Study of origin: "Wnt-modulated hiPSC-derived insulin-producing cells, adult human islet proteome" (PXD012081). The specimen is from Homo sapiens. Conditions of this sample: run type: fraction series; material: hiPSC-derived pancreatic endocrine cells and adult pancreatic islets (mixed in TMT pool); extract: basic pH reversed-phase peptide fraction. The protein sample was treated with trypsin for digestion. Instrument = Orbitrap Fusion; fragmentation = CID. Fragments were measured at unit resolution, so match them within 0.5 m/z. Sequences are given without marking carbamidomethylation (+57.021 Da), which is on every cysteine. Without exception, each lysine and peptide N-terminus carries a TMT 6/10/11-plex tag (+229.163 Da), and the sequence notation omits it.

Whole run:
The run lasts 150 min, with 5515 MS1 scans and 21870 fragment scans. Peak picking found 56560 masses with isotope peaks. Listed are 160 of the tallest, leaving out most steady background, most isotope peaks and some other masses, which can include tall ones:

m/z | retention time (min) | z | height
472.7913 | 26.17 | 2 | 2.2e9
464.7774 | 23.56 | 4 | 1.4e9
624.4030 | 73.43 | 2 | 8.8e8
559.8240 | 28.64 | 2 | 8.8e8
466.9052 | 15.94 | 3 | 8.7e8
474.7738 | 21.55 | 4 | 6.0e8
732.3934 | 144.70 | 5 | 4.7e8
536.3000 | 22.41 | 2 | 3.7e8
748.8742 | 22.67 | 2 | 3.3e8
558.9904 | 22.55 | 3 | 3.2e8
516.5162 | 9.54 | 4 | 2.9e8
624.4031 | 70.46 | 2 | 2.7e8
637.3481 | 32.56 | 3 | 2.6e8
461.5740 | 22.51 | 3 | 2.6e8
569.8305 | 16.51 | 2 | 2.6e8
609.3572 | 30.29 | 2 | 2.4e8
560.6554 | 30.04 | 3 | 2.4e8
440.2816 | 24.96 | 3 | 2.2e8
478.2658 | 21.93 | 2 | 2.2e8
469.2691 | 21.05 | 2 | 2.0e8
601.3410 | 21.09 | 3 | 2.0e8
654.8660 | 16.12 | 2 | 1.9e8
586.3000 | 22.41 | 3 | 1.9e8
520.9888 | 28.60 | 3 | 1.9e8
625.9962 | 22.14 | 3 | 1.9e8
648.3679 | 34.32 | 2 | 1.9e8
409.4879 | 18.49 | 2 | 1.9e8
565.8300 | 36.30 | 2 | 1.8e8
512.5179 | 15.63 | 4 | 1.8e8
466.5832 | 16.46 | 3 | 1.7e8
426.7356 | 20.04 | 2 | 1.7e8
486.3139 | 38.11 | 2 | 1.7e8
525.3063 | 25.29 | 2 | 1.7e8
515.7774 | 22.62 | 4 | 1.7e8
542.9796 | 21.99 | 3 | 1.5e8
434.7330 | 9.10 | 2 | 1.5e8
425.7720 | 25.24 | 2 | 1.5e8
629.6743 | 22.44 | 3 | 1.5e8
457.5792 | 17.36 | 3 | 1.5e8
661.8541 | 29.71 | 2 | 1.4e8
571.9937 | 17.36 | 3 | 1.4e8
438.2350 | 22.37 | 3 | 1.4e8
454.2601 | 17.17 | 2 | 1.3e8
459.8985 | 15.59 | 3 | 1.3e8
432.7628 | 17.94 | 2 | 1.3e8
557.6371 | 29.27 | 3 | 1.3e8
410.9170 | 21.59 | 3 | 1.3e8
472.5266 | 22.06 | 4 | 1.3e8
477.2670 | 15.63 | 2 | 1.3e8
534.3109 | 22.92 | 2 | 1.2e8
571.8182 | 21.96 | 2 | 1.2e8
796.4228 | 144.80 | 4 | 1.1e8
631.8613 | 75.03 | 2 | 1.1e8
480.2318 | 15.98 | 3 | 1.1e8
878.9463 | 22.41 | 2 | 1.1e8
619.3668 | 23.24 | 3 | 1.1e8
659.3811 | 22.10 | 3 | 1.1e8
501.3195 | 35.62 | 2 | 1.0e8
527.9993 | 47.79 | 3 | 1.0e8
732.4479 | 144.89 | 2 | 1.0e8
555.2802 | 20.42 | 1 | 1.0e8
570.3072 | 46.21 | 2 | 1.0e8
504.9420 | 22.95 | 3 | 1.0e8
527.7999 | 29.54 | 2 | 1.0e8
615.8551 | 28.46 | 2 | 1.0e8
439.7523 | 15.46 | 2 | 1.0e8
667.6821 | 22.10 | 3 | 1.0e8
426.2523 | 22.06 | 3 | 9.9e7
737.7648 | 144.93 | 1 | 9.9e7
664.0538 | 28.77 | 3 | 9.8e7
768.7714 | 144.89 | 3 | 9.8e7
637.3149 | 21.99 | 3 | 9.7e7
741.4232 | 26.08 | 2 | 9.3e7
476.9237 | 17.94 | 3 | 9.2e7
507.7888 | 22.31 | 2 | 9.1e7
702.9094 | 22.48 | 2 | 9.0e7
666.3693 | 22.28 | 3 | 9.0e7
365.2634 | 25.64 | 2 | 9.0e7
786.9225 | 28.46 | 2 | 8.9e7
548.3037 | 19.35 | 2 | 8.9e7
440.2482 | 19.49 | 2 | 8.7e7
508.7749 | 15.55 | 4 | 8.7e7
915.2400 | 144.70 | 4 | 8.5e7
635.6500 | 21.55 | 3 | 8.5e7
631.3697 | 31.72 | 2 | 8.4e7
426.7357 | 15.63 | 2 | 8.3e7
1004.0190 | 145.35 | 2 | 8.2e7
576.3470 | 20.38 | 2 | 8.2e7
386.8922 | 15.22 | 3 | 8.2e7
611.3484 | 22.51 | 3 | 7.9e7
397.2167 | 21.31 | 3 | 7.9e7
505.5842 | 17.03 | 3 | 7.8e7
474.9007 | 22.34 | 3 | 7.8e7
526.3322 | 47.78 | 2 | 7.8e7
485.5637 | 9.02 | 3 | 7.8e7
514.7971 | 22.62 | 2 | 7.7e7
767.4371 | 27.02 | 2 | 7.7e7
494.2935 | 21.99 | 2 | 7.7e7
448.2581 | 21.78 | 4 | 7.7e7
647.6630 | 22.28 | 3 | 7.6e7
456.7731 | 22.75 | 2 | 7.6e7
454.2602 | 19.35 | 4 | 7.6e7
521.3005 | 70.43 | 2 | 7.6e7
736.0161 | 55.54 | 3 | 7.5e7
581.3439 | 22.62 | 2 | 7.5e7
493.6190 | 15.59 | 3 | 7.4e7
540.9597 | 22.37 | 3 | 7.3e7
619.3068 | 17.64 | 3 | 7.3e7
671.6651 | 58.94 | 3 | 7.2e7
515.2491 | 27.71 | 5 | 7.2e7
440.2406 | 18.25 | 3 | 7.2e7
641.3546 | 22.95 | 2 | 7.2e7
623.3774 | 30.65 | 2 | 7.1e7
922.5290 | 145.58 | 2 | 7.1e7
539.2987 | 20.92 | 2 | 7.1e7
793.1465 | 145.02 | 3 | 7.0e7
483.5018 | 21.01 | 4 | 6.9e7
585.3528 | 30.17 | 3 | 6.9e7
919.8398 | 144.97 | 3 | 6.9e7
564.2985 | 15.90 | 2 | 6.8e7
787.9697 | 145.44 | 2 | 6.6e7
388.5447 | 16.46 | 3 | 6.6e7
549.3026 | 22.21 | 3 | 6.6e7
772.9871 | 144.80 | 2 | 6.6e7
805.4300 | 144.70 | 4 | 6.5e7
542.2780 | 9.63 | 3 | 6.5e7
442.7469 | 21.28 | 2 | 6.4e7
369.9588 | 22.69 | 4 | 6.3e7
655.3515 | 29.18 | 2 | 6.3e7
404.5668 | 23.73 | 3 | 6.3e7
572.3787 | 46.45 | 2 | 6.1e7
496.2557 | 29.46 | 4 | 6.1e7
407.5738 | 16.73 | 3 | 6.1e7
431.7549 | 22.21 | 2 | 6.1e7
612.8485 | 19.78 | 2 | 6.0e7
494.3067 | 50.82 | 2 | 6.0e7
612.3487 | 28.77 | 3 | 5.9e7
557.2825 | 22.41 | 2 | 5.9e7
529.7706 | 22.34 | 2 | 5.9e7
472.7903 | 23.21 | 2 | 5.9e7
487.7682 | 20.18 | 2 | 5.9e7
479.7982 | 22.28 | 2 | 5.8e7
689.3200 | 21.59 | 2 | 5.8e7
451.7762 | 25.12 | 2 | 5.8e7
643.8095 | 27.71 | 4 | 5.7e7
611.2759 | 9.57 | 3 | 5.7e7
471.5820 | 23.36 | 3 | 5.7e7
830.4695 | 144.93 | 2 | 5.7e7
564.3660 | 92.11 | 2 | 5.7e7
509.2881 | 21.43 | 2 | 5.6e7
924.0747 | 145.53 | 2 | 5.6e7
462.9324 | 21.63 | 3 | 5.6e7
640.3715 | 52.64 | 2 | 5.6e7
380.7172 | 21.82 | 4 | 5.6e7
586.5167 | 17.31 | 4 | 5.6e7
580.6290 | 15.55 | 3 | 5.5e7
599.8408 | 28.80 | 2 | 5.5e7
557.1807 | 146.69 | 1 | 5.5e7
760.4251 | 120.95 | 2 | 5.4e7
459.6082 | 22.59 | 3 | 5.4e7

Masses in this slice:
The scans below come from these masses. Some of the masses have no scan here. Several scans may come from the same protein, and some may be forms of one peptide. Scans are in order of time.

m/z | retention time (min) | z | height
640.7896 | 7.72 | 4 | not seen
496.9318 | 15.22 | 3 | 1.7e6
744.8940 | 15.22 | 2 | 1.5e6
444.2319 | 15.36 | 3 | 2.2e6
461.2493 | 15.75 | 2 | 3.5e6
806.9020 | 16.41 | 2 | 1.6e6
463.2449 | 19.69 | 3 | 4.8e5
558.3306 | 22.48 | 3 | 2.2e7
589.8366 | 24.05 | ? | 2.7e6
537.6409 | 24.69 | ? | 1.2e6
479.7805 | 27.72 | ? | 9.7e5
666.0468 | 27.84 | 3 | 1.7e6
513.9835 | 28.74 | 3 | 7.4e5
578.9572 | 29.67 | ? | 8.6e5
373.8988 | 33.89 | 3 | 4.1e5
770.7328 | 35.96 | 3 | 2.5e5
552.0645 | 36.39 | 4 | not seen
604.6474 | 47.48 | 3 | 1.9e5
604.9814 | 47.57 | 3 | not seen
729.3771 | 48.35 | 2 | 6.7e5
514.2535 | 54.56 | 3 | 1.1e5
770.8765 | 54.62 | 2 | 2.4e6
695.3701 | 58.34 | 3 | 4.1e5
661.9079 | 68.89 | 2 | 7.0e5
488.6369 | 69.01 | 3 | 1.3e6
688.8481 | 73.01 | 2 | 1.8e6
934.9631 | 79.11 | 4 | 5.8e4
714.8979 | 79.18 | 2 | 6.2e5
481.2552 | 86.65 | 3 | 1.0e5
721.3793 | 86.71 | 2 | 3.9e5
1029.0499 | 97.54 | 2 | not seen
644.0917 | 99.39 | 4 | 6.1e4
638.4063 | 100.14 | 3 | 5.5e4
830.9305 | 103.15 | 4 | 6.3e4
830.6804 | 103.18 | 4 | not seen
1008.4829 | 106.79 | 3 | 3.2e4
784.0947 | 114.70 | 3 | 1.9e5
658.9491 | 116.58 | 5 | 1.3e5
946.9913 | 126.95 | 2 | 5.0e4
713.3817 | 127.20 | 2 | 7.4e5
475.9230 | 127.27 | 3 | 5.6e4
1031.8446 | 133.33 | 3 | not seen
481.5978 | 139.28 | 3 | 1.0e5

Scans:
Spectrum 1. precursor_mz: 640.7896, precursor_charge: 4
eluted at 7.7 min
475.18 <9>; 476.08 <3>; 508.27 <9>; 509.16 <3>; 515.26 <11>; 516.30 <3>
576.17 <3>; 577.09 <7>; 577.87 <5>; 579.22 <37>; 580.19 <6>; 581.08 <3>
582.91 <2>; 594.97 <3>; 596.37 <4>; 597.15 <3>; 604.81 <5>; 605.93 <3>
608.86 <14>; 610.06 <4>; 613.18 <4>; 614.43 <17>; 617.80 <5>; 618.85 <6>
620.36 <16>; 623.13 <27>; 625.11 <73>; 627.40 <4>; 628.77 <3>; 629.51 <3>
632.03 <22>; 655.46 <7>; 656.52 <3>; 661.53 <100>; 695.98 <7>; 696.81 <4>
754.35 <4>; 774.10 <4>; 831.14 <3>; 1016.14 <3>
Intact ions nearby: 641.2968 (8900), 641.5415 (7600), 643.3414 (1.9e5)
Interpretation: M[+15.9949]SDHRPAM[+15.9949]GYHGQGPSDHYR, probability 55%
Labelled peaks:
| m/z | ion |
|---|---|
| 475.18 | y_3 |
| 476.08 | y_3 13C |
| 579.22 | b_3 |
| 580.19 | b_3 13C |
| 623.13 | b_9 2+ or b_15-NH3 3+ |
| 661.53 | y_17 3+ |

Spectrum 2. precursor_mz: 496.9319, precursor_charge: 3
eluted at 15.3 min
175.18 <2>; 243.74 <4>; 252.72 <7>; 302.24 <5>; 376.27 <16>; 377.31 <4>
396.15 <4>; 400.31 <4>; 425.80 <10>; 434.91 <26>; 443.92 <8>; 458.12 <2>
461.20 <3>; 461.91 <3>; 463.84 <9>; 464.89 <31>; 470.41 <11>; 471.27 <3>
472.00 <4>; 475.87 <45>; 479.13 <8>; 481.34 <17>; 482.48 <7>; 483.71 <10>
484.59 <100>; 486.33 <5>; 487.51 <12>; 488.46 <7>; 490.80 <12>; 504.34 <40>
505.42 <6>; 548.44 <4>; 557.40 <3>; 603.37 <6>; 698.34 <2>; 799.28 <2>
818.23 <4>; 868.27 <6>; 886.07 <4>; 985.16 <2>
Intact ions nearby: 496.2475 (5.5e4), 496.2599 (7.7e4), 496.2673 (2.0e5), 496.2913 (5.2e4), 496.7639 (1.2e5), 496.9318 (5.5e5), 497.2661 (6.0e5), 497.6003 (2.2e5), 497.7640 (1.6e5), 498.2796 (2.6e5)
Interpretation: M[+15.9949]SSM[+15.9949]TSVQK, probability 99%
Labelled peaks:
| m/z | ion |
|---|---|
| 252.72 | y_2 2+ |
| 302.24 | y_3 2+ |
| 376.27 | y_1 |
| 396.15 | y_5 2+ |
| 400.31 | b_5 2+ |
| 434.91 | b_6-H2O 2+ |
| 443.92 | b_6 2+ |
| 484.59 | b_7-H2O 2+ |
| 486.33 | y_2-H2O |
| 504.34 | y_2 |
| 505.42 | y_2 13C |
| 603.37 | y_3 |
| 698.34 | b_4 |
| 799.28 | b_5 |
| 868.27 | b_6-H2O |

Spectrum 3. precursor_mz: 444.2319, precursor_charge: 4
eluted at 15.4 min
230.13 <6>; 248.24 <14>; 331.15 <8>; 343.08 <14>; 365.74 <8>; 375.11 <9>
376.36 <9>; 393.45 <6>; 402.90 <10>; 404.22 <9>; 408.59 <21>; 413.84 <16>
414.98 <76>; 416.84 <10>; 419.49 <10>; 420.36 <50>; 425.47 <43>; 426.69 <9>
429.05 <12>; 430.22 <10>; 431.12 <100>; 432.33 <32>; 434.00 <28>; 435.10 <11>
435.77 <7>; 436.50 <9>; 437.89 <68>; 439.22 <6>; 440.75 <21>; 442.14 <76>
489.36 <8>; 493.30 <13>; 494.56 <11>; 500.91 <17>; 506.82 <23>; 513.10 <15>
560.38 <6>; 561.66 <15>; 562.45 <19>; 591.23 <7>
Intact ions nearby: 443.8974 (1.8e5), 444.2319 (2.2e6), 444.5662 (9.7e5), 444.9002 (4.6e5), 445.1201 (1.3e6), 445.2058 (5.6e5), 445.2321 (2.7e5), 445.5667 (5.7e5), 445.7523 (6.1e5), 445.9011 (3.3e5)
Interpretation: no reliable match

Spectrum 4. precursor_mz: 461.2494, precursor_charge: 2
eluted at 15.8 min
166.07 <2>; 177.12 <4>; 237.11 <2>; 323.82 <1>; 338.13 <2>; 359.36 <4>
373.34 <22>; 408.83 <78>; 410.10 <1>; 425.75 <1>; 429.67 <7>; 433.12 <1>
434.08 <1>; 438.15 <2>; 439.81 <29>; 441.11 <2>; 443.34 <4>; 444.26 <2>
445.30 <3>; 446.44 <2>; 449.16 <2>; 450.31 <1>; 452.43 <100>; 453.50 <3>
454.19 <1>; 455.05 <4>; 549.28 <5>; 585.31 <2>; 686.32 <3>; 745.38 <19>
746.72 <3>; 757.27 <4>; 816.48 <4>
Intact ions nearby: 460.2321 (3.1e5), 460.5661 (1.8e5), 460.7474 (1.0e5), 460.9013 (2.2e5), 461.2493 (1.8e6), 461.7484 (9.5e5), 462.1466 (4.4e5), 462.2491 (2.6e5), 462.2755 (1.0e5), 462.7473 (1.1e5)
Interpretation: TM[+15.9949]APVAS, probability 98%
Labelled peaks:
| m/z | ion |
|---|---|
| 177.12 | y_2 |
| 373.34 | y_4 |
| 452.43 | p-H2O 2+ |
| 549.28 | b_3 |
| 745.38 | b_5 |
| 816.48 | b_6 |

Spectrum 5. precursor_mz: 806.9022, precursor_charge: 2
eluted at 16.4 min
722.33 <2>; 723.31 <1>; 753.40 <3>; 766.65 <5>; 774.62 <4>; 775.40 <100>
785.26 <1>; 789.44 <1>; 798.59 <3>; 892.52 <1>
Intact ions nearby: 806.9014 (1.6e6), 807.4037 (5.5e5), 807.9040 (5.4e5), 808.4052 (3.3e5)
Interpretation: NGYGTPM[+15.9949]TSNAVR, probability 60%
Labelled peaks: none made

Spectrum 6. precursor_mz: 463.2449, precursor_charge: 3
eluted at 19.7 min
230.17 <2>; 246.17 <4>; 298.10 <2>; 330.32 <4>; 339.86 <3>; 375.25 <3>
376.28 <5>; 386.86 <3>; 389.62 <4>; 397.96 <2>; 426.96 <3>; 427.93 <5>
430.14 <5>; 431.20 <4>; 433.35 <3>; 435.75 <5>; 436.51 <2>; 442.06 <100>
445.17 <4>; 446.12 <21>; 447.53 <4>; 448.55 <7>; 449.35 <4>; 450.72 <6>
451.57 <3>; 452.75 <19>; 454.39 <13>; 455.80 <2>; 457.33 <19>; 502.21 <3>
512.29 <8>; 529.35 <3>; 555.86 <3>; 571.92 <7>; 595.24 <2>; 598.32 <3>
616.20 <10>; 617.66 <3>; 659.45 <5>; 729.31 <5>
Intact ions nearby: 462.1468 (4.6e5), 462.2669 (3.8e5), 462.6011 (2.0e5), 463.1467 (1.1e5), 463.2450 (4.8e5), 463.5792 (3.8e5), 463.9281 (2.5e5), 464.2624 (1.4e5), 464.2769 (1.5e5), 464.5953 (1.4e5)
Interpretation: EGLSIM[+15.9949]HEAR, probability 99%
Labelled peaks:
| m/z | ion |
|---|---|
| 246.17 | y_2 |
| 330.32 | y_5 2+ |
| 375.25 | y_3 |
| 386.86 | y_6 2+ |
| 457.33 | p-H2O 3+ |
| 512.29 | y_4 |
| 529.35 | b_3 |
| 616.20 | b_4 |
| 659.45 | y_5 |
| 729.31 | b_5 |

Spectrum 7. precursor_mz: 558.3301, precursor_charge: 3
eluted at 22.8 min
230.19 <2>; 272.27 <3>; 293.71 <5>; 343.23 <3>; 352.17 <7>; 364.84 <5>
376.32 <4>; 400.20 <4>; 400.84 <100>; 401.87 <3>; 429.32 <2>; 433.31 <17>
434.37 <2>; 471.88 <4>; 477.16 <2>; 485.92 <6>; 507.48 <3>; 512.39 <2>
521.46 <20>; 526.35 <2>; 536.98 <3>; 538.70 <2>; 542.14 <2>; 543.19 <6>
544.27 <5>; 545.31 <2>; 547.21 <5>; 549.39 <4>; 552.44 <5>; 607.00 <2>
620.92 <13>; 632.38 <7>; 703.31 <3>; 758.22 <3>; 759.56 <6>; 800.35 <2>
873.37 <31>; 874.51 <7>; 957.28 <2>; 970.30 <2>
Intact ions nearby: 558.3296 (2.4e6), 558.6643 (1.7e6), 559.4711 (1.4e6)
Interpretation: RAEVN[+0.9840]GLAAQGK, probability 98%
Labelled peaks:
| m/z | ion |
|---|---|
| 293.71 | b_3 2+ |
| 376.32 | y_1 |
| 400.84 | b_5 2+ |
| 433.31 | y_2 |
| 434.37 | y_2 13C |
| 521.46 | b_8 2+ |
| 620.92 | b_10 2+ |
| 632.38 | y_4 |
| 703.31 | y_5 |
| 800.35 | b_5 |
| 873.37 | y_7 |
| 874.51 | y_7 13C |

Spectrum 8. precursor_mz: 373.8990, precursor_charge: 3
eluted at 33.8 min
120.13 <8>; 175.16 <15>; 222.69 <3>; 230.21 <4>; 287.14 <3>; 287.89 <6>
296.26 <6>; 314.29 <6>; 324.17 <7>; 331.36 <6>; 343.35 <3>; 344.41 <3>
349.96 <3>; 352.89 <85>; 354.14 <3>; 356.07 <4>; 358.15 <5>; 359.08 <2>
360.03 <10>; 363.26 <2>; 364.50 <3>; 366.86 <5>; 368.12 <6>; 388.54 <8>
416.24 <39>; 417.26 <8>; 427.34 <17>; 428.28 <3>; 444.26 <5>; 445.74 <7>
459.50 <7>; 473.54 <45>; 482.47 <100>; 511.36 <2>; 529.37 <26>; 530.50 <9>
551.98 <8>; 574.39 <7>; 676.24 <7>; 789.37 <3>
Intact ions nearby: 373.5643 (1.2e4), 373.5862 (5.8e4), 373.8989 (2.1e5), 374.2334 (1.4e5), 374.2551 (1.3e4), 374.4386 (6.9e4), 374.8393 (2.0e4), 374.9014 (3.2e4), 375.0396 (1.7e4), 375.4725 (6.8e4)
Interpretation: GELFLRR, probability 99%
Labelled peaks:
| m/z | ion |
|---|---|
| 120.13 | F immonium |
| 175.16 | y_1 |
| 222.69 | y_3 2+ |
| 287.14 | b_1 |
| 296.26 | y_4 2+ |
| 314.29 | y_2-NH3 |
| 331.36 | y_2 |
| 352.89 | y_5 2+ |
| 416.24 | b_2 |
| 427.34 | y_3-NH3 |
| 428.28 | y_3-NH3 13C |
| 444.26 | y_3 |
| 473.54 | b_6 2+ |
| 511.36 | b_3-H2O |
| 529.37 | b_3 |
| 530.50 | b_3 13C |
| 789.37 | b_5 |

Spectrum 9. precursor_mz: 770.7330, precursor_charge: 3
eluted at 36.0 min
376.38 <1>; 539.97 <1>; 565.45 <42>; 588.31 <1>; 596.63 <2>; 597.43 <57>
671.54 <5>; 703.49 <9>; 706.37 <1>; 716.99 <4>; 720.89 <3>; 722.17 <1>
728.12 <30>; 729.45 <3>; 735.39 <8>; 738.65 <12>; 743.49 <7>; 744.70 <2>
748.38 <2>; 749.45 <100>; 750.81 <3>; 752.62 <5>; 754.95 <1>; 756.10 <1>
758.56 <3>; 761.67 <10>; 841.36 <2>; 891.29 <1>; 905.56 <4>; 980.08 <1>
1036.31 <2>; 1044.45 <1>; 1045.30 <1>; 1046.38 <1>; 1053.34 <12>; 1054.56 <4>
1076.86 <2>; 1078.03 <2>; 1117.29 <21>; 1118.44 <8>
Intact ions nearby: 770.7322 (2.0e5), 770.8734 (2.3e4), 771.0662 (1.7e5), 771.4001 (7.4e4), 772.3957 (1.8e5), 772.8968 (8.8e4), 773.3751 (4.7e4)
Interpretation: SQM[+15.9949]KEDPDM[+15.9949]ASAVAAIR, probability 90%
Labelled peaks:
| m/z | ion |
|---|---|
| 597.43 | b_6 2+ |
| 703.49 | b_8 2+ |
| 758.56 | y_8 |
| 905.56 | y_9 |

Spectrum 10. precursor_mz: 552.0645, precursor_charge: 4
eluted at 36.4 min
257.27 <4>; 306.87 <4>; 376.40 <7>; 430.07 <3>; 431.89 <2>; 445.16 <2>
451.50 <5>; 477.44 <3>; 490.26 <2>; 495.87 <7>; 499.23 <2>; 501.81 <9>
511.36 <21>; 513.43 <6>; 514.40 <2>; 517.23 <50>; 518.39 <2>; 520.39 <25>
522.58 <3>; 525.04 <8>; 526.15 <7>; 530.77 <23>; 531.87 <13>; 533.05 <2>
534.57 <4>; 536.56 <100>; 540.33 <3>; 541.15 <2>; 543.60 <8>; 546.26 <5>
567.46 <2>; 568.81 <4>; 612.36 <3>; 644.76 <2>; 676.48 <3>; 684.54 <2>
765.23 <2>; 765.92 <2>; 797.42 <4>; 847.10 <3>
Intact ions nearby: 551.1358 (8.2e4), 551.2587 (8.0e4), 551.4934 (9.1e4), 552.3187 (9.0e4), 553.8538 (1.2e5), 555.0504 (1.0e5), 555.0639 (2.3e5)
Interpretation: QVM[+15.9949]M[+15.9949]ENKLEVHK, probability 90%
Labelled peaks:
| m/z | ion |
|---|---|
| 257.27 | y_2 2+ |
| 376.40 | y_1 |
| 513.43 | y_2 |
| 514.40 | y_2 13C |
| 612.36 | y_3 |
| 676.48 | b_7 2+ |
| 847.10 | b_10 2+ |

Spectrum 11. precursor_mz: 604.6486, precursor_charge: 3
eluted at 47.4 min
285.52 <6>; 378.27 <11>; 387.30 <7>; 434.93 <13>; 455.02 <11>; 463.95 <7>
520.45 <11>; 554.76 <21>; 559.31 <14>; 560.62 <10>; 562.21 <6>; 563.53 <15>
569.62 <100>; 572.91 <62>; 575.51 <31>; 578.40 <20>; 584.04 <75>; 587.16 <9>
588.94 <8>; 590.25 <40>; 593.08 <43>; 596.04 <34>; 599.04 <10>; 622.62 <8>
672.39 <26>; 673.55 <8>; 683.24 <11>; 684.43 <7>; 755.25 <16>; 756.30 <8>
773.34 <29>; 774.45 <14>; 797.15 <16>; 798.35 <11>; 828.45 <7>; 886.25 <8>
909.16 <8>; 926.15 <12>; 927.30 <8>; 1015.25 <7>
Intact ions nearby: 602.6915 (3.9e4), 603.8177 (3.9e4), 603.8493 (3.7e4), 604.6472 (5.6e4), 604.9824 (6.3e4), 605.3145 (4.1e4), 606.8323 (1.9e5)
Interpretation: DTLLTIENNPCHR, probability 99%
Labelled peaks:
| m/z | ion |
|---|---|
| 285.52 | y_4 2+ |
| 387.30 | b_5 2+ |
| 434.93 | b_6-H2O 2+ |
| 463.95 | y_7 2+ |
| 520.45 | y_8 2+ |
| 559.31 | b_3 |
| 622.62 | b_9 2+ |
| 672.39 | b_4 |
| 673.55 | b_4 13C |
| 683.24 | y_5 |
| 755.25 | b_5-H2O |
| 756.30 | b_5-H2O 13C |
| 773.34 | b_5 |
| 774.45 | b_5 13C |
| 797.15 | y_6 |
| 886.25 | b_6 |
| 926.15 | y_7 |
| 927.30 | y_7 13C |

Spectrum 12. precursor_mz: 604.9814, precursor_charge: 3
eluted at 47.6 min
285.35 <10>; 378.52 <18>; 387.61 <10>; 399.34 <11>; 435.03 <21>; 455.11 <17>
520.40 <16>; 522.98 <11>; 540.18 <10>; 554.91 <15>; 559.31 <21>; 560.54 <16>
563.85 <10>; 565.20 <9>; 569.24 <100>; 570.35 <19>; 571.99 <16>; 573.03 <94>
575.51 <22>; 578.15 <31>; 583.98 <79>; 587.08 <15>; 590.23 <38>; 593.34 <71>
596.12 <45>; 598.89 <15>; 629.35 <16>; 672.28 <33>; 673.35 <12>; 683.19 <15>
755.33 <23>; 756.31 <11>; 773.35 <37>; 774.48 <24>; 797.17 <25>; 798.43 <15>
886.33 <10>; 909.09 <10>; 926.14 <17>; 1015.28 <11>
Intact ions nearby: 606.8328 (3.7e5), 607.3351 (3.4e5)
Interpretation: DTLLTIENNPCHR as its M+1 isotope, probability 99%
Labelled peaks:
| m/z | ion |
|---|---|
| 399.34 | y_6 2+ |
| 520.40 | y_8 2+ |
| 559.31 | b_3 |
| 565.20 | b_8 2+ |
| 569.24 | y_4 |
| 570.35 | y_4 13C |
| 598.89 | p-H2O 3+ |
| 672.28 | b_4 |
| 673.35 | b_4 13C |
| 683.19 | y_5 |
| 755.33 | b_5-H2O |
| 756.31 | b_5-H2O 13C |
| 773.35 | b_5 |
| 797.17 | y_6 |
| 886.33 | b_6 |
| 926.14 | y_7 |

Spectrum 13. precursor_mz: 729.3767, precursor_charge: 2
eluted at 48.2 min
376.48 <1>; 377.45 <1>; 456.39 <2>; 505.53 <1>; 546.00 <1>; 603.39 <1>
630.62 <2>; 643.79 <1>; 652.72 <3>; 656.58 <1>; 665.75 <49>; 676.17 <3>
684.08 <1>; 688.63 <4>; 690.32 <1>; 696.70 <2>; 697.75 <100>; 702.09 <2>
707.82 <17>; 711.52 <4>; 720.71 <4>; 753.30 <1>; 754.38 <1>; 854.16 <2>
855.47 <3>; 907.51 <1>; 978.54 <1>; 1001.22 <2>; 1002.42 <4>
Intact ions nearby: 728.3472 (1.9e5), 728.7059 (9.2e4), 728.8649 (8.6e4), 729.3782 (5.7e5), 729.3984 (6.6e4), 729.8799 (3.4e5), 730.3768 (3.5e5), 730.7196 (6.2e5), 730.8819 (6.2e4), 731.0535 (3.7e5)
Interpretation: FGM[+15.9949]AAALAGTM[+15.9949]R, probability 90%
Labelled peaks: none made

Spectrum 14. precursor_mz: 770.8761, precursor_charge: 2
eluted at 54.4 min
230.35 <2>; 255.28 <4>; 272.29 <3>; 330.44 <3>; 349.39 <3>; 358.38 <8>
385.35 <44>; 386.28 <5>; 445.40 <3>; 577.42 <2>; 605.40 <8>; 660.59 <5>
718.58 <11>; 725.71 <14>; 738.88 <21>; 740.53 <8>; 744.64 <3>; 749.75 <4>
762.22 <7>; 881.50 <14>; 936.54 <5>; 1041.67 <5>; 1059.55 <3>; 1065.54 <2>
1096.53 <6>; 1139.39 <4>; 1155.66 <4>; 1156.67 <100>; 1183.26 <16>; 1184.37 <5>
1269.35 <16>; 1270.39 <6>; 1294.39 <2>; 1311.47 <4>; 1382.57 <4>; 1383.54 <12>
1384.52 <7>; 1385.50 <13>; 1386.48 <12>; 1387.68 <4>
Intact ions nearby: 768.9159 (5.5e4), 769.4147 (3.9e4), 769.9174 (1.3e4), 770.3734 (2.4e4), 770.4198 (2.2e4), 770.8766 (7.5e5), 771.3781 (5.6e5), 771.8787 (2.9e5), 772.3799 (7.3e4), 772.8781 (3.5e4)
Interpretation: QSCYLCDLPR, probability 99%
Labelled peaks:
| m/z | ion |
|---|---|
| 255.28 | y_2-NH3 |
| 272.29 | y_2 |
| 330.44 | a_1 |
| 358.38 | b_1 |
| 385.35 | y_3 |
| 386.28 | y_3 13C |
| 445.40 | b_2 |
| 577.42 | a_3 |
| 605.40 | b_3 |
| 660.59 | y_5 |
| 740.53 | a_4 |
| 881.50 | b_5 |
| 936.54 | y_7 |
| 1041.67 | b_6 |
| 1096.53 | y_8 |
| 1156.67 | b_7 |
| 1183.26 | y_9 |
| 1184.37 | y_9 13C |

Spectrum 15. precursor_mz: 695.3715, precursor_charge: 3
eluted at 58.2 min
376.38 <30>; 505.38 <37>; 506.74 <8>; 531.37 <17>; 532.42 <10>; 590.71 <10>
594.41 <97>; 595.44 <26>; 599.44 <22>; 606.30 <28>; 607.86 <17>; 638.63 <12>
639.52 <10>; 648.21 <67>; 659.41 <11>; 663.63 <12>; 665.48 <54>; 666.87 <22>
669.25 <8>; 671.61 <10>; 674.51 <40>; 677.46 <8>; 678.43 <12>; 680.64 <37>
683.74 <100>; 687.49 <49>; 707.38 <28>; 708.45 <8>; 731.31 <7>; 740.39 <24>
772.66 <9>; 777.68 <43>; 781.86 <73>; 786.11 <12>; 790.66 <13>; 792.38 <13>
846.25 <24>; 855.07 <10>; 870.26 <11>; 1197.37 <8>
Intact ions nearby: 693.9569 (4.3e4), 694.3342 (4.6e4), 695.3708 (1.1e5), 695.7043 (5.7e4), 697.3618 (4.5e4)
Interpretation: SNYVPPPETYTTEK, probability 99%
Labelled peaks:
| m/z | ion |
|---|---|
| 376.38 | y_1 |
| 505.38 | y_2 |
| 594.41 | b_3 |
| 595.44 | b_3 13C |
| 599.44 | y_8 2+ |
| 606.30 | y_3 |
| 607.86 | b_9 2+ |
| 648.21 | y_9 2+ |
| 680.64 | b_10-H2O 2+ |
| 707.38 | y_4 |
| 708.45 | y_4 13C |
| 790.66 | b_12 2+ or b_5 |
| 846.25 | b_13-H2O 2+ |
| 855.07 | b_13 2+ |

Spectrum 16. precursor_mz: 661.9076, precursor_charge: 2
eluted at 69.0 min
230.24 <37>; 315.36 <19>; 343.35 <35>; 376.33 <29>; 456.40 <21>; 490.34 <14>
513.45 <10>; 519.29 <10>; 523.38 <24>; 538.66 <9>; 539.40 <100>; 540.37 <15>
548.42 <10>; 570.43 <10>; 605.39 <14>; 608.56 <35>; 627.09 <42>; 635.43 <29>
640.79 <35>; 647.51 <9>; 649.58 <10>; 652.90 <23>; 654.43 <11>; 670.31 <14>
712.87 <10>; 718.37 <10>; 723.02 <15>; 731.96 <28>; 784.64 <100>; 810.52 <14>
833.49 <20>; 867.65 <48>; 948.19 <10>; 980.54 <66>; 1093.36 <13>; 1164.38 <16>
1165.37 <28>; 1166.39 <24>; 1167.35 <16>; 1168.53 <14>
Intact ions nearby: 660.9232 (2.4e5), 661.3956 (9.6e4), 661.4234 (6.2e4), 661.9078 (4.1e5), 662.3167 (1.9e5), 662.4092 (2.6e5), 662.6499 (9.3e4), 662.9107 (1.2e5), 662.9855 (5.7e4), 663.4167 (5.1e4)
Interpretation: IIGGVDYK, probability 99%
Labelled peaks:
| m/z | ion |
|---|---|
| 315.36 | a_1 |
| 343.35 | b_1 |
| 376.33 | y_1 |
| 456.40 | b_2 |
| 513.45 | b_3 |
| 539.40 | y_2 |
| 540.37 | y_2 13C |
| 570.43 | b_4 |
| 652.90 | p-H2O 2+ |
| 654.43 | y_3 |
| 784.64 | b_6 |
| 810.52 | y_5 |
| 867.65 | y_6 |
| 980.54 | y_7 |

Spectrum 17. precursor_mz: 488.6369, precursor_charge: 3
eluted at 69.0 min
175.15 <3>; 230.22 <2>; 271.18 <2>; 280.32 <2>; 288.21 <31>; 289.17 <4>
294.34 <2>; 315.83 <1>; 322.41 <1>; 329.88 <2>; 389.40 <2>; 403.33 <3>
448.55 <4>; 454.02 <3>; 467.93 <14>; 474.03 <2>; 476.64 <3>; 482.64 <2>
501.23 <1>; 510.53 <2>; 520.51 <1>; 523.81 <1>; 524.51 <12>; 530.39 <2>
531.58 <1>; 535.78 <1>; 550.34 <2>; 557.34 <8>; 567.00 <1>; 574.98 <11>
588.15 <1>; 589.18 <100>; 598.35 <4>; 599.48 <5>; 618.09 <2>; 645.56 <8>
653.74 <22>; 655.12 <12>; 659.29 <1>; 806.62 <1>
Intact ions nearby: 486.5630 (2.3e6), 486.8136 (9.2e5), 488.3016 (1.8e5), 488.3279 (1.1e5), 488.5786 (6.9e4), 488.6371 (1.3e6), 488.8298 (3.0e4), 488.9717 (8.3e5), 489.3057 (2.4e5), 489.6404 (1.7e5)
Interpretation: KAFEIELR, probability 99%
Labelled peaks:
| m/z | ion |
|---|---|
| 175.15 | y_1 |
| 271.18 | y_2-NH3 |
| 288.21 | y_2 |
| 403.33 | b_3 2+ |
| 467.93 | b_4 2+ |
| 524.51 | b_5 2+ |
| 530.39 | y_4 |
| 589.18 | b_6 2+ |
| 645.56 | b_7 2+ |

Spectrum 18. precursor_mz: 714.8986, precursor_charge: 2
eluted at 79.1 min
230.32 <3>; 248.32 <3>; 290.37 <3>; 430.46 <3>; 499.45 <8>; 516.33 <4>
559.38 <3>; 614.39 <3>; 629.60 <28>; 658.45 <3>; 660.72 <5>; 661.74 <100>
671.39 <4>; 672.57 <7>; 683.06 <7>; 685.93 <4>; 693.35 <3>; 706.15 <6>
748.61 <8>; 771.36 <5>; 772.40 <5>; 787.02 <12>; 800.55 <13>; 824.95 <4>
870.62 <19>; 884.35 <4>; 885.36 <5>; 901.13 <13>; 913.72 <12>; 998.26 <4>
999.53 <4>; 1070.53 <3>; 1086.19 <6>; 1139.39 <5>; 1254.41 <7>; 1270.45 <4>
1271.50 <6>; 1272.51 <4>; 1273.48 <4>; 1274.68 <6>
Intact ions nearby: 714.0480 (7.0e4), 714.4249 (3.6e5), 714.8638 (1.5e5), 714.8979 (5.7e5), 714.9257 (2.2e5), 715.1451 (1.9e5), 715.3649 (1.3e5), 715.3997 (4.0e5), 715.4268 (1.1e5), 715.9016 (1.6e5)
Interpretation: LSLQELPEDR, probability 99%
Labelled peaks:
| m/z | ion |
|---|---|
| 516.33 | y_4 |
| 629.60 | y_5 |
| 671.39 | b_4 |
| 772.40 | a_5 |
| 800.55 | b_5 |
| 913.72 | b_6 |
| 999.53 | y_8 |
| 1139.39 | b_8 |
| 1254.41 | b_9 |

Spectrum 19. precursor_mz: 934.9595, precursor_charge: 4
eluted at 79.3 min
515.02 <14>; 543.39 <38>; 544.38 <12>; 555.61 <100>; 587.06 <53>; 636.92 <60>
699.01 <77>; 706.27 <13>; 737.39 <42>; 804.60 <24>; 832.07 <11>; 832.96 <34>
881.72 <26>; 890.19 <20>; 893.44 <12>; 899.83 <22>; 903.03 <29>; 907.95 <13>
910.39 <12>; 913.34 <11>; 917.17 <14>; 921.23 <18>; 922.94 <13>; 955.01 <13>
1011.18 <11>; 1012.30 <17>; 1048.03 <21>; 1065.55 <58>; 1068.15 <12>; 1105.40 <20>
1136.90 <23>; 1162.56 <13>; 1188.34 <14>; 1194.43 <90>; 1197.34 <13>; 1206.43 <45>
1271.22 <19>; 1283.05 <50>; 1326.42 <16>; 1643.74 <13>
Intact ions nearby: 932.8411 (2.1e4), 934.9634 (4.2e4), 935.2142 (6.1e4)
Interpretation: VVDYSQFQESDDADEDYGR[+0.9840]DSGPPTKK, probability 30%; or VVDYSQFQ[+0.9840]ESDDADEDYGRDSGPPTKK, probability 20%; or VVDYSQ[+0.9840]FQESDDADEDYGRDSGPPTKK, probability 5%
Labelled peaks (best match):
| m/z | ion |
|---|---|
| 515.02 | y_5 2+ |
| 543.39 | b_3 |
| 544.38 | b_3 13C |
| 587.06 | y_7 2+ |
| 636.92 | y_13 3+ |
| 699.01 | y_15 3+ |
| 706.27 | b_4 |
| 737.39 | y_16 3+ |
| 832.96 | y_11 2+ |
| 893.44 | a_6 |
| 955.01 | y_13 2+ |
| 1011.18 | y_23 3+ |
| 1012.30 | y_14 2+ |
| 1048.03 | y_15 2+ |
| 1065.55 | y_24 3+ |
| 1105.40 | y_16 2+ |
| 1136.90 | y_26 3+ |
| 1206.43 | y_18 2+ |
| 1271.22 | y_19 2+ |
| 1283.05 | b_20 2+ |
| 1326.42 | b_21 2+ or y_20-H2O 2+ |

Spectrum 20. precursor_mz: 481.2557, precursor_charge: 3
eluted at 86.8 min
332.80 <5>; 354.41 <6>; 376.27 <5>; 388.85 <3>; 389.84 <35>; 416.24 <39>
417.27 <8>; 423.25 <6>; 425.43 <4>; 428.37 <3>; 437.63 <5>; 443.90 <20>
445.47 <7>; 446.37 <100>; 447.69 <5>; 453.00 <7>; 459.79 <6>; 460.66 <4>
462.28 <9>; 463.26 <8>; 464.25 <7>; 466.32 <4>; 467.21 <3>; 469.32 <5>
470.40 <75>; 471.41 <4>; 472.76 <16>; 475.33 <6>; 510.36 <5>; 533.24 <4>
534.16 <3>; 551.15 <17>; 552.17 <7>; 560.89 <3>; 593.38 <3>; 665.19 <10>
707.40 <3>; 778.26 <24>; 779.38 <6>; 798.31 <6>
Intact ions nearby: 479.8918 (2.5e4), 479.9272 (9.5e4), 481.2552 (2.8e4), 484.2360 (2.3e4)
Interpretation: FGMAAALAGTM[+15.9949]R, probability 90%
Labelled peaks:
| m/z | ion |
|---|---|
| 332.80 | y_6 2+ |
| 389.84 | b_6 2+ |
| 416.24 | b_2-H2O |
| 417.27 | b_2-H2O 13C |
| 423.25 | y_3 |
| 446.37 | b_7 2+ |
| 462.28 | y_4-H2O |
| 472.76 | b_8-H2O 2+ |
| 551.15 | y_5 |
| 552.17 | y_5 13C |
| 707.40 | b_5 |
| 778.26 | b_6 |
| 779.38 | b_6 13C |

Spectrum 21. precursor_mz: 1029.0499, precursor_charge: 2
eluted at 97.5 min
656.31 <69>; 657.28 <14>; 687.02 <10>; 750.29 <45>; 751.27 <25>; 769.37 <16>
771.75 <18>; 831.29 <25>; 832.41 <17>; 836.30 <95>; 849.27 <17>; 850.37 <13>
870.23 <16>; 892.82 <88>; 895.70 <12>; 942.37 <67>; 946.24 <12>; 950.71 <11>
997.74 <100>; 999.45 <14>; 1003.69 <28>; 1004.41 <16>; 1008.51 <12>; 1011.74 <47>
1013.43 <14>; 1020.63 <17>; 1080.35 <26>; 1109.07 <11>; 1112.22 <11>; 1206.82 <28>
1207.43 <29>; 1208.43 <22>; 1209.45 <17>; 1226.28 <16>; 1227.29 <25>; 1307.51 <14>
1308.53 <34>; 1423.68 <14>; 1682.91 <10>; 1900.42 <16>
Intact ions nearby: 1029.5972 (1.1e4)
Interpretation: ELYDVYVDNQNVK, probability 90%
Labelled peaks:
| m/z | ion |
|---|---|
| 750.29 | b_4 |
| 751.27 | b_4 13C |
| 831.29 | y_5 or b_5-H2O |
| 849.27 | b_5 |
| 946.24 | y_6 |
| 1226.28 | b_8 |
| 1307.51 | y_9 |

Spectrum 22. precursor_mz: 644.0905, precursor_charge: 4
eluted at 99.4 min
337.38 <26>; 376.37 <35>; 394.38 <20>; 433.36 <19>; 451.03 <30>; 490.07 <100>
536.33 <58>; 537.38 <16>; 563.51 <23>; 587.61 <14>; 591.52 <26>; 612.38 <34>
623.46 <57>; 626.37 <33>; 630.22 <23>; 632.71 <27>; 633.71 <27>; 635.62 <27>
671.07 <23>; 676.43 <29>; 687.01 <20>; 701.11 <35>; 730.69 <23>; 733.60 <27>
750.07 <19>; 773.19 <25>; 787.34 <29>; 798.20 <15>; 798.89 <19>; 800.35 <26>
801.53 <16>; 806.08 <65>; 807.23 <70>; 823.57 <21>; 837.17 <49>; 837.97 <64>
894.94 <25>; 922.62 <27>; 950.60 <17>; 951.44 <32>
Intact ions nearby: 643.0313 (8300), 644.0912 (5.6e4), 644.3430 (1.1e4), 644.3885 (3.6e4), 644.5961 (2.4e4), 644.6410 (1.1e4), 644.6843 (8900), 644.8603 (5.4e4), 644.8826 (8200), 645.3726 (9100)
Interpretation: FKEDFFQSGEIGGHCK, probability 99%
Labelled peaks:
| m/z | ion |
|---|---|
| 337.38 | y_3 2+ |
| 376.37 | y_1 |
| 394.38 | y_5 2+ |
| 451.03 | y_6 2+ |
| 490.07 | b_4 2+ |
| 536.33 | y_2 |
| 537.38 | y_2 13C |
| 563.51 | b_5 2+ |
| 587.61 | y_9 2+ |
| 701.11 | b_7 2+ |
| 773.19 | b_9 2+ |
| 787.34 | y_5 |
| 798.89 | y_12 2+ |
| 922.62 | b_12 2+ |
| 951.44 | b_13 2+ |

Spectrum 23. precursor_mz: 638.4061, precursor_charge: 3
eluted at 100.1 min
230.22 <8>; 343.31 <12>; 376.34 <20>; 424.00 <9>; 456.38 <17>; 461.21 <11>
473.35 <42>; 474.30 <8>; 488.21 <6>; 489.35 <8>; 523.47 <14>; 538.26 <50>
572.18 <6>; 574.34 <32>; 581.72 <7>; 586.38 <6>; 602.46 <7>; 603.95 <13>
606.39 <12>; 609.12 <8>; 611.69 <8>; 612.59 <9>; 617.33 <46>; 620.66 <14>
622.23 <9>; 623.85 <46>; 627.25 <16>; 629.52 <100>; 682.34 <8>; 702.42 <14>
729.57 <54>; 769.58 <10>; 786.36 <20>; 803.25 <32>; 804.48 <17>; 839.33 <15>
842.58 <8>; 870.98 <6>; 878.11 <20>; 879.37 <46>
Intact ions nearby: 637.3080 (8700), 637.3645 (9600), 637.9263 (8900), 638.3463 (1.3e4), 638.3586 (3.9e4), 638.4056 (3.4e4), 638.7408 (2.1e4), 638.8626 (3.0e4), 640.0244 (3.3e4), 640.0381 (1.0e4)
Interpretation: LLPGNDVEIKK, probability 99%
Labelled peaks:
| m/z | ion |
|---|---|
| 343.31 | b_1 |
| 376.34 | y_1 |
| 424.00 | y_3 2+ |
| 456.38 | b_2 |
| 538.26 | y_5 2+ |
| 586.38 | y_6-H2O 2+ |
| 729.57 | y_9 2+ |
| 769.58 | b_10 2+ |
| 786.36 | y_10 2+ |
| 839.33 | b_6 |

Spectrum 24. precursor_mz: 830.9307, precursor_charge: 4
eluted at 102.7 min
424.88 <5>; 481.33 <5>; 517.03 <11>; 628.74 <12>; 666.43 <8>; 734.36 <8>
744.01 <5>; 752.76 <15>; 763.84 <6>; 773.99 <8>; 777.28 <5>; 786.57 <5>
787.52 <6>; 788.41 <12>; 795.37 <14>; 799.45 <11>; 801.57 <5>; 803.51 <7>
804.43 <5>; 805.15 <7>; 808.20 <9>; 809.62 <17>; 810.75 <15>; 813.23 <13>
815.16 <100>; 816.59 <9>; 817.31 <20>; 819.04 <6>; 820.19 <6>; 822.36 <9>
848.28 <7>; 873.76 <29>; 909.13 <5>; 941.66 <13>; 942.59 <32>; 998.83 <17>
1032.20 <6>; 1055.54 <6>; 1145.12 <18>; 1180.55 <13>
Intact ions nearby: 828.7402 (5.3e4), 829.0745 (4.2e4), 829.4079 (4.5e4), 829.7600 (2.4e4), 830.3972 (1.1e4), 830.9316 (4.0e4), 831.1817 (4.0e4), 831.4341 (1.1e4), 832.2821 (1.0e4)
Interpretation: SGM[+15.9949]AQQIAYEIHLEQQSEEELQKR as its M+1 isotope, probability 70%; or SGM[+15.9949]AQQIAYEIHLEQ[+0.9840]QSEEELQKR, probability 10%; or SGM[+15.9949]AQQIAYEIHLEQQ[+0.9840]SEEELQKR, probability 5%
Labelled peaks (best match):
| m/z | ion |
|---|---|
| 628.74 | y_13 3+ |
| 752.76 | y_10 2+ |
| 817.31 | y_11 2+ |
| 848.28 | b_6 |
| 873.76 | y_12 2+ |
| 909.13 | b_14 2+ |
| 998.83 | y_14 2+ |
| 1180.55 | y_17 2+ |

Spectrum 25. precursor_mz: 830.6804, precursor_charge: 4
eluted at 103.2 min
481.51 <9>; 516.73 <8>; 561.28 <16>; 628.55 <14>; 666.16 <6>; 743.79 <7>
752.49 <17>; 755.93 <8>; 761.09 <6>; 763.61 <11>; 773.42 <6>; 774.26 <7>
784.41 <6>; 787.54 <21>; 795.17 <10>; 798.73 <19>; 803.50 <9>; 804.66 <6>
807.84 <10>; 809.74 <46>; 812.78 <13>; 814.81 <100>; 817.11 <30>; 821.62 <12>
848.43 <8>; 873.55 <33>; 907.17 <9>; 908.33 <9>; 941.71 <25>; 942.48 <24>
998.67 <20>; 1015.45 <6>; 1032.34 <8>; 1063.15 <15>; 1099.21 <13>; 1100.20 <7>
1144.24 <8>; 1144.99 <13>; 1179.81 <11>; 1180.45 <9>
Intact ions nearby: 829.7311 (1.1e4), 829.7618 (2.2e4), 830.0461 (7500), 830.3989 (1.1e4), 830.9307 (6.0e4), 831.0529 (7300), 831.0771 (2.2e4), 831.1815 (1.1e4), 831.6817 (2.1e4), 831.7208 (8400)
Interpretation: SGM[+15.9949]AQQIAYEIHLEQQSEEELQKR, probability 90%
Labelled peaks:
| m/z | ion |
|---|---|
| 628.55 | y_13 3+ |
| 666.16 | y_14 3+ |
| 752.49 | y_10 2+ |
| 763.61 | y_16 3+ |
| 773.42 | y_4 |
| 817.11 | y_11 2+ |
| 848.43 | b_6 |
| 873.55 | y_12 2+ |
| 998.67 | y_14 2+ |
| 1015.45 | b_8-NH3 |
| 1032.34 | b_8 |
| 1063.15 | y_15 2+ |
| 1144.99 | b_18 2+ or y_16 2+ |
| 1180.45 | y_17 2+ |

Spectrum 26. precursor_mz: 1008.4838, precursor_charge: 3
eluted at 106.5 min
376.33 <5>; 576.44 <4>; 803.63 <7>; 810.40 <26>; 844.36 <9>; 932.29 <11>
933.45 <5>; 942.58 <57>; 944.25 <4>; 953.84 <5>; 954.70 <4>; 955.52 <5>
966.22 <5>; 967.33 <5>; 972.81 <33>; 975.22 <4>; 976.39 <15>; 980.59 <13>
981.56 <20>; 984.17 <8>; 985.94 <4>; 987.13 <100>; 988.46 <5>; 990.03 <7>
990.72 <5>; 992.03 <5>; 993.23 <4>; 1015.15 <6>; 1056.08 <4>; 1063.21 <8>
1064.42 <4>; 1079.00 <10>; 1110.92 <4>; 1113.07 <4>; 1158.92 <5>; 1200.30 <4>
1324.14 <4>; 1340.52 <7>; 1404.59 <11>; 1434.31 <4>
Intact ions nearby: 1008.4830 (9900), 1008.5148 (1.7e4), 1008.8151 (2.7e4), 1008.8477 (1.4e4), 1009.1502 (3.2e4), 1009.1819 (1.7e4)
Interpretation: M[+15.9949]ENSPQFPIDGCTTHMENLAEK, probability 90%
Labelled peaks:
| m/z | ion |
|---|---|
| 376.33 | y_1 |
| 576.44 | y_3 |
| 810.40 | y_12 2+ |
| 932.29 | b_6 or y_6 |
| 972.81 | y_15 2+ |
| 980.59 | b_15 2+ |
| 1063.21 | y_7 |
| 1324.14 | y_21 2+ |
| 1404.59 | b_10 |

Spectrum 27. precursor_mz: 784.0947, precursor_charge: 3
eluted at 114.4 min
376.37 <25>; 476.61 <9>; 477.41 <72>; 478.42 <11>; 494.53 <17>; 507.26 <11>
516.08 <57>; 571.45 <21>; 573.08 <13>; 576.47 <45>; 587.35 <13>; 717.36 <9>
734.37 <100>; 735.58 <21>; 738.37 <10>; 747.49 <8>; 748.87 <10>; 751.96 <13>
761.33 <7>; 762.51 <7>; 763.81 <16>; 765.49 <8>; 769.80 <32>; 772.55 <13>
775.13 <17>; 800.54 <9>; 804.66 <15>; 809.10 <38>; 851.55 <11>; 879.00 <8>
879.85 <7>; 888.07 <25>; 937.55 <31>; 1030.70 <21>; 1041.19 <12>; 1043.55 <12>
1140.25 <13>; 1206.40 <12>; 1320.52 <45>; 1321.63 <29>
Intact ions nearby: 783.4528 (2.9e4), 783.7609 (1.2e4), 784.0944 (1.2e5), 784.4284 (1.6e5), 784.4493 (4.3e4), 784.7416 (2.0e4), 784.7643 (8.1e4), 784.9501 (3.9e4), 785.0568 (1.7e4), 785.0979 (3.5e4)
Interpretation: unassigned

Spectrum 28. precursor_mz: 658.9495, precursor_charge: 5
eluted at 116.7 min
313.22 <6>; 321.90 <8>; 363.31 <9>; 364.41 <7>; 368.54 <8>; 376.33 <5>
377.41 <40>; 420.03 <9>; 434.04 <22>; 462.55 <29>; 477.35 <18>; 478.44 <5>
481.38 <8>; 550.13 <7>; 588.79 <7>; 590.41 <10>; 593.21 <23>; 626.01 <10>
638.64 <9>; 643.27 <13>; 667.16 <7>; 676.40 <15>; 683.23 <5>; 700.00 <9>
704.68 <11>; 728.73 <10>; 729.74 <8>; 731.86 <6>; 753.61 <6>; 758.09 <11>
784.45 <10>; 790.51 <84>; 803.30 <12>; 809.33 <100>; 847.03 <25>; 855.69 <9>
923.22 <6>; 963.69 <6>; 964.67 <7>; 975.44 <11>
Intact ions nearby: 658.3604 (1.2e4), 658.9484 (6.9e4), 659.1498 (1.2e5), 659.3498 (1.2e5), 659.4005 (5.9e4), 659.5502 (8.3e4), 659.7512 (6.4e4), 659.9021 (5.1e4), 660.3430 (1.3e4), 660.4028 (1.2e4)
Interpretation: GGHSGQLGPSSVAPSFRPEDELEHLTK, probability 99%
Labelled peaks:
| m/z | ion |
|---|---|
| 313.22 | b_5 2+ |
| 376.33 | y_1 |
| 377.41 | b_6 2+ |
| 434.04 | b_7 2+ |
| 462.55 | b_8 2+ |
| 477.35 | y_2 |
| 478.44 | y_2 13C |
| 481.38 | b_3 |
| 590.41 | y_3 |
| 643.27 | y_14 3+ |
| 683.23 | b_13 2+ |
| 700.00 | y_16 3+ |
| 753.61 | b_6 |
| 758.09 | y_18 3+ |
| 790.51 | y_19 3+ |
| 809.33 | y_20 3+ |
| 847.03 | y_21 3+ |
| 855.69 | b_23 3+ |
| 975.44 | b_18 2+ |

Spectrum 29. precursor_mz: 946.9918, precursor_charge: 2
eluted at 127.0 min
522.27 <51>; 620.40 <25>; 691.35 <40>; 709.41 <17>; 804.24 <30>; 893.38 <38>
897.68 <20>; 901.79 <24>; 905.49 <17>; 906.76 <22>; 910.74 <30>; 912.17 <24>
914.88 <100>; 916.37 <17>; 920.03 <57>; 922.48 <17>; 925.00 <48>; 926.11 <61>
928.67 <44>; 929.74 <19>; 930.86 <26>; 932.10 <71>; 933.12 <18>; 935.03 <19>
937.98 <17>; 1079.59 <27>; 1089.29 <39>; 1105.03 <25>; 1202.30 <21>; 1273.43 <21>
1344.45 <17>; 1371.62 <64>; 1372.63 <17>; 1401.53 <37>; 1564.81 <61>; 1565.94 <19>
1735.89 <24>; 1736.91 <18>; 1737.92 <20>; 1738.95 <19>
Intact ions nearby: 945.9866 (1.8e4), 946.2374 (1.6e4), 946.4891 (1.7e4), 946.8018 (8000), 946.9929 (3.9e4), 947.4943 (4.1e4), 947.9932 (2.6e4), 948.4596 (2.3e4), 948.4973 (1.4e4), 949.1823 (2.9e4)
Interpretation: VYGAAIQFYEPYSR, probability 99%
Labelled peaks:
| m/z | ion |
|---|---|
| 522.27 | y_4 |
| 620.40 | b_4 |
| 691.35 | b_5 |
| 804.24 | b_6 |
| 937.98 | p-H2O 2+ |
| 1079.59 | b_8 |
| 1089.29 | y_8 |
| 1202.30 | y_9 |
| 1273.43 | y_10 |
| 1344.45 | y_11 |
| 1371.62 | b_10 |
| 1372.63 | b_10 13C |
| 1401.53 | y_12 |
| 1564.81 | y_13 |
| 1565.94 | y_13 13C |

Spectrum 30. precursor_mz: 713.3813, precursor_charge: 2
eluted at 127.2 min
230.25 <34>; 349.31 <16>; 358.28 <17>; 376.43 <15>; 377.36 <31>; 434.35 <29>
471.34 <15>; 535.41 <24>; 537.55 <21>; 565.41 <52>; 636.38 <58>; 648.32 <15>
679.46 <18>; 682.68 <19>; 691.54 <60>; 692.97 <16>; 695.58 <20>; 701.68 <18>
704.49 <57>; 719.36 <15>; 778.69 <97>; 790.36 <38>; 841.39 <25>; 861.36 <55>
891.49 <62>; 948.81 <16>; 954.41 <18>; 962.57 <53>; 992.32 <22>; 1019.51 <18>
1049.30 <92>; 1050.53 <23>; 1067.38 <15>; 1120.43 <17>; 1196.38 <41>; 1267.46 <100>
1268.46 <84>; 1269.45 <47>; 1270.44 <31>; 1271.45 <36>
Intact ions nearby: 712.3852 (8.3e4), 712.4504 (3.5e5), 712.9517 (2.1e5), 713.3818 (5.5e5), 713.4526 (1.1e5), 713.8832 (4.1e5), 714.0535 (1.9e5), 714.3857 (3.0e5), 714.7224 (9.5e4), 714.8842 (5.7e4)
Interpretation: FGMAAALAGTMR, probability 99%
Labelled peaks:
| m/z | ion |
|---|---|
| 349.31 | a_1 |
| 377.36 | b_1 |
| 434.35 | b_2 |
| 535.41 | y_5 |
| 537.55 | a_3 |
| 565.41 | b_3 |
| 636.38 | b_4 |
| 648.32 | y_6 |
| 679.46 | a_5 |
| 704.49 | p-H2O 2+ |
| 719.36 | y_7 |
| 778.69 | b_6 |
| 790.36 | y_8 |
| 861.36 | y_9 |
| 891.49 | b_7 |
| 962.57 | b_8 |
| 992.32 | y_10 |
| 1019.51 | b_9 |
| 1049.30 | y_11 |
| 1120.43 | b_10 |

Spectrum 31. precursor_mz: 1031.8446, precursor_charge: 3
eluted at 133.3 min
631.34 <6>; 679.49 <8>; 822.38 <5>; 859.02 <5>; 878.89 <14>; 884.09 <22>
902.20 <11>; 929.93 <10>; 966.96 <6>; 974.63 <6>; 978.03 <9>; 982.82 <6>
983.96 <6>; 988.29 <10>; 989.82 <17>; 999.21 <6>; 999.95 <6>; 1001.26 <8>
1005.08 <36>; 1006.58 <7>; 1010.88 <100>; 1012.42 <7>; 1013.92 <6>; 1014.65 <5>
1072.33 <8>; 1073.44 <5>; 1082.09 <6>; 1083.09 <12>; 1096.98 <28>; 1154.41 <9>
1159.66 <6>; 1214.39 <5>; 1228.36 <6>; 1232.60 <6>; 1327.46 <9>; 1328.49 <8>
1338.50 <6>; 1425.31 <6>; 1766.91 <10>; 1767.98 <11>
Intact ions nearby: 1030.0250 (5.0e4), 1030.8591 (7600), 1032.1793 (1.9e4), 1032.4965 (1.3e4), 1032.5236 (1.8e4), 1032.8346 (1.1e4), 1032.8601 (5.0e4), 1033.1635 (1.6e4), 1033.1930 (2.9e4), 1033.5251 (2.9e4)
Interpretation: VSASFTSTAM[+15.9949]VPETTHEAAAIDEDVLR, probability 90%
Labelled peaks:
| m/z | ion |
|---|---|
| 631.34 | y_5 |
| 822.38 | b_6 |
| 878.89 | b_15 2+ |
| 884.09 | y_16 2+ |
| 1001.26 | y_9 |
| 1072.33 | y_10 |
| 1073.44 | y_10 13C |
| 1228.36 | b_10 |
| 1327.46 | b_11 |
| 1328.49 | b_11 13C |
| 1338.50 | y_12 |
| 1766.91 | y_16 |
| 1767.98 | y_16 13C |

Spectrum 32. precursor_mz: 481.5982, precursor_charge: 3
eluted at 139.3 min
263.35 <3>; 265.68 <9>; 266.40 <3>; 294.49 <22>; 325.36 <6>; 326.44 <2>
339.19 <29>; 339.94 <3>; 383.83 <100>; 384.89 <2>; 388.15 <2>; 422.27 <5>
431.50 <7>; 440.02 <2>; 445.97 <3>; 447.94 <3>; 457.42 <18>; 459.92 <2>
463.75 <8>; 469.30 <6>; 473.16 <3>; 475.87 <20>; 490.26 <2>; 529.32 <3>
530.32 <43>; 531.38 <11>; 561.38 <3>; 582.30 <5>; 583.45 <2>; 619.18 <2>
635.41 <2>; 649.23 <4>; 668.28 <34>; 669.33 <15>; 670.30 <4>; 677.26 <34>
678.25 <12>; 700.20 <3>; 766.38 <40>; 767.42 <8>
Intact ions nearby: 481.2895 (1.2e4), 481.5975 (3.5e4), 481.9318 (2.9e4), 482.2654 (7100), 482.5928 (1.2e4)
Interpretation: YHFPSLFFR, probability 99%
Labelled peaks:
| m/z | ion |
|---|---|
| 265.68 | b_2 2+ |
| 339.19 | b_3 2+ |
| 383.83 | y_6 2+ |
| 422.27 | b_5-H2O 2+ |
| 457.42 | y_7 2+ |
| 469.30 | y_3 |
| 475.87 | p-H2O 3+ |
| 530.32 | b_2 |
| 531.38 | b_2 13C |
| 561.38 | b_7 2+ |
| 582.30 | y_4 |
| 583.45 | y_4 13C |
| 649.23 | a_3 |
| 677.26 | b_3 |
| 678.25 | b_3 13C |
| 766.38 | y_6 |
| 767.42 | y_6 13C |

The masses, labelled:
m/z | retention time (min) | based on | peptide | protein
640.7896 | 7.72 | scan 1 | M[+15.9949]SDHRPAM[+15.9949]GYHGQGPSDHYR (uncertain) | CHD2, if the peptide is right
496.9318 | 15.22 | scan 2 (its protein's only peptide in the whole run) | M[+15.9949]SSM[+15.9949]TSVQK | DDX31 (rests on one peptide)
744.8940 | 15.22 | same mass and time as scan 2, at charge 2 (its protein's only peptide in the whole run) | M[+15.9949]SSM[+15.9949]TSVQK | DDX31 (rests on one peptide)
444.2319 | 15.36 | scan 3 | unassigned | -
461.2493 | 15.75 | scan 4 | TM[+15.9949]APVAS | RFC2
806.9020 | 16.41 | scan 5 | NGYGTPM[+15.9949]TSNAVR (uncertain) | F11R, if the peptide is right
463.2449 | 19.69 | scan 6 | EGLSIM[+15.9949]HEAR | KIAA1671
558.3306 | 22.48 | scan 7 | RAEVN[+0.9840]GLAAQGK | ALDOC
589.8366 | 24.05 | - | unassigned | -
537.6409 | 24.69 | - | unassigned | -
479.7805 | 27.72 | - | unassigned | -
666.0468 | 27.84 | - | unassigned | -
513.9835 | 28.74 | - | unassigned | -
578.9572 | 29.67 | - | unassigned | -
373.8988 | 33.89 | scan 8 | GELFLRR | EIF2B1
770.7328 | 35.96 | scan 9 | SQM[+15.9949]KEDPDM[+15.9949]ASAVAAIR | EIF2B1
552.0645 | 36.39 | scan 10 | QVM[+15.9949]M[+15.9949]ENKLEVHK | USP47
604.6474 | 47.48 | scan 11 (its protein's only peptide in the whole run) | DTLLTIENNPCHR | WNK3 (rests on one peptide)
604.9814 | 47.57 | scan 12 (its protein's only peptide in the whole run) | DTLLTIENNPCHR as its M+1 isotope | WNK3 (rests on one peptide)
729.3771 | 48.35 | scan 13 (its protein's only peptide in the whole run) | FGM[+15.9949]AAALAGTM[+15.9949]R | ACADVL (rests on one peptide)
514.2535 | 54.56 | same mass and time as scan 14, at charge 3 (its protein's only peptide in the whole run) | QSCYLCDLPR | IRF2BP2 (or a close relative) (rests on one peptide)
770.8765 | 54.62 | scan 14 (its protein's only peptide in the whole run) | QSCYLCDLPR | IRF2BP2 (or a close relative) (rests on one peptide)
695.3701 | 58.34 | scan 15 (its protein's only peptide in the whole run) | SNYVPPPETYTTEK | C1orf52 (rests on one peptide)
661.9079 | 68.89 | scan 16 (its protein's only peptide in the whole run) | IIGGVDYK | MED23 (rests on one peptide)
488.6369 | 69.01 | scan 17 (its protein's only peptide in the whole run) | KAFEIELR | GIPC2 (rests on one peptide)
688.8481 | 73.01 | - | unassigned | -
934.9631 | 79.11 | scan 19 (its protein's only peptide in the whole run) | VVDYSQFQESDDADEDYGR[+0.9840]DSGPPTKK (only a guess) | NUCKS1, if the peptide is right (rests on one peptide)
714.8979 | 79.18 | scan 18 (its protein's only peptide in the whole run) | LSLQELPEDR | NDNF (rests on one peptide)
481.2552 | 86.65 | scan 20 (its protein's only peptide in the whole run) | FGMAAALAGTM[+15.9949]R | ACADVL (rests on one peptide)
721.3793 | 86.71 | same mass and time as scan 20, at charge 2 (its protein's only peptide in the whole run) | FGMAAALAGTM[+15.9949]R | ACADVL (rests on one peptide)
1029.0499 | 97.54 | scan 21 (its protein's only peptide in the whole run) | ELYDVYVDNQNVK | DENND11 (rests on one peptide)
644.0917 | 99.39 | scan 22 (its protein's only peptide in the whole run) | FKEDFFQSGEIGGHCK | EOGT (rests on one peptide)
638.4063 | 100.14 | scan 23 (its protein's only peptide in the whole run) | LLPGNDVEIKK | SASS6 (rests on one peptide)
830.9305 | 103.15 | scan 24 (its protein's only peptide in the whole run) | SGM[+15.9949]AQQIAYEIHLEQQSEEELQKR as its M+1 isotope (uncertain) | RALGAPB (rests on one peptide)
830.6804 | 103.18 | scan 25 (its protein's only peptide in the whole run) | SGM[+15.9949]AQQIAYEIHLEQQSEEELQKR | RALGAPB (rests on one peptide)
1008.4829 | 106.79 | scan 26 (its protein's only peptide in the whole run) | M[+15.9949]ENSPQFPIDGCTTHMENLAEK | CNNM4 (rests on one peptide)
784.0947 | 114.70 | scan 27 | unassigned | -
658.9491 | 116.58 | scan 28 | GGHSGQLGPSSVAPSFRPEDELEHLTK | LPP
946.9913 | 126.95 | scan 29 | VYGAAIQFYEPYSR | DENND4C
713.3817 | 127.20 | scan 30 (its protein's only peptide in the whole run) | FGMAAALAGTMR | ACADVL (rests on one peptide)
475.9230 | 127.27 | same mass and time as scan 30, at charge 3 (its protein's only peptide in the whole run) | FGMAAALAGTMR | ACADVL (rests on one peptide)
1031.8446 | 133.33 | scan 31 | VSASFTSTAM[+15.9949]VPETTHEAAAIDEDVLR | PPIL2
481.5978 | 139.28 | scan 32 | YHFPSLFFR | COL18A1

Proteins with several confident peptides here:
- Scans 8 and 9: 2 peptides of Translation initiation factor eIF2B subunit alpha (EIF2B1, Q14232). These scans cover residues 12-28 and 97-103 of its 305 residues.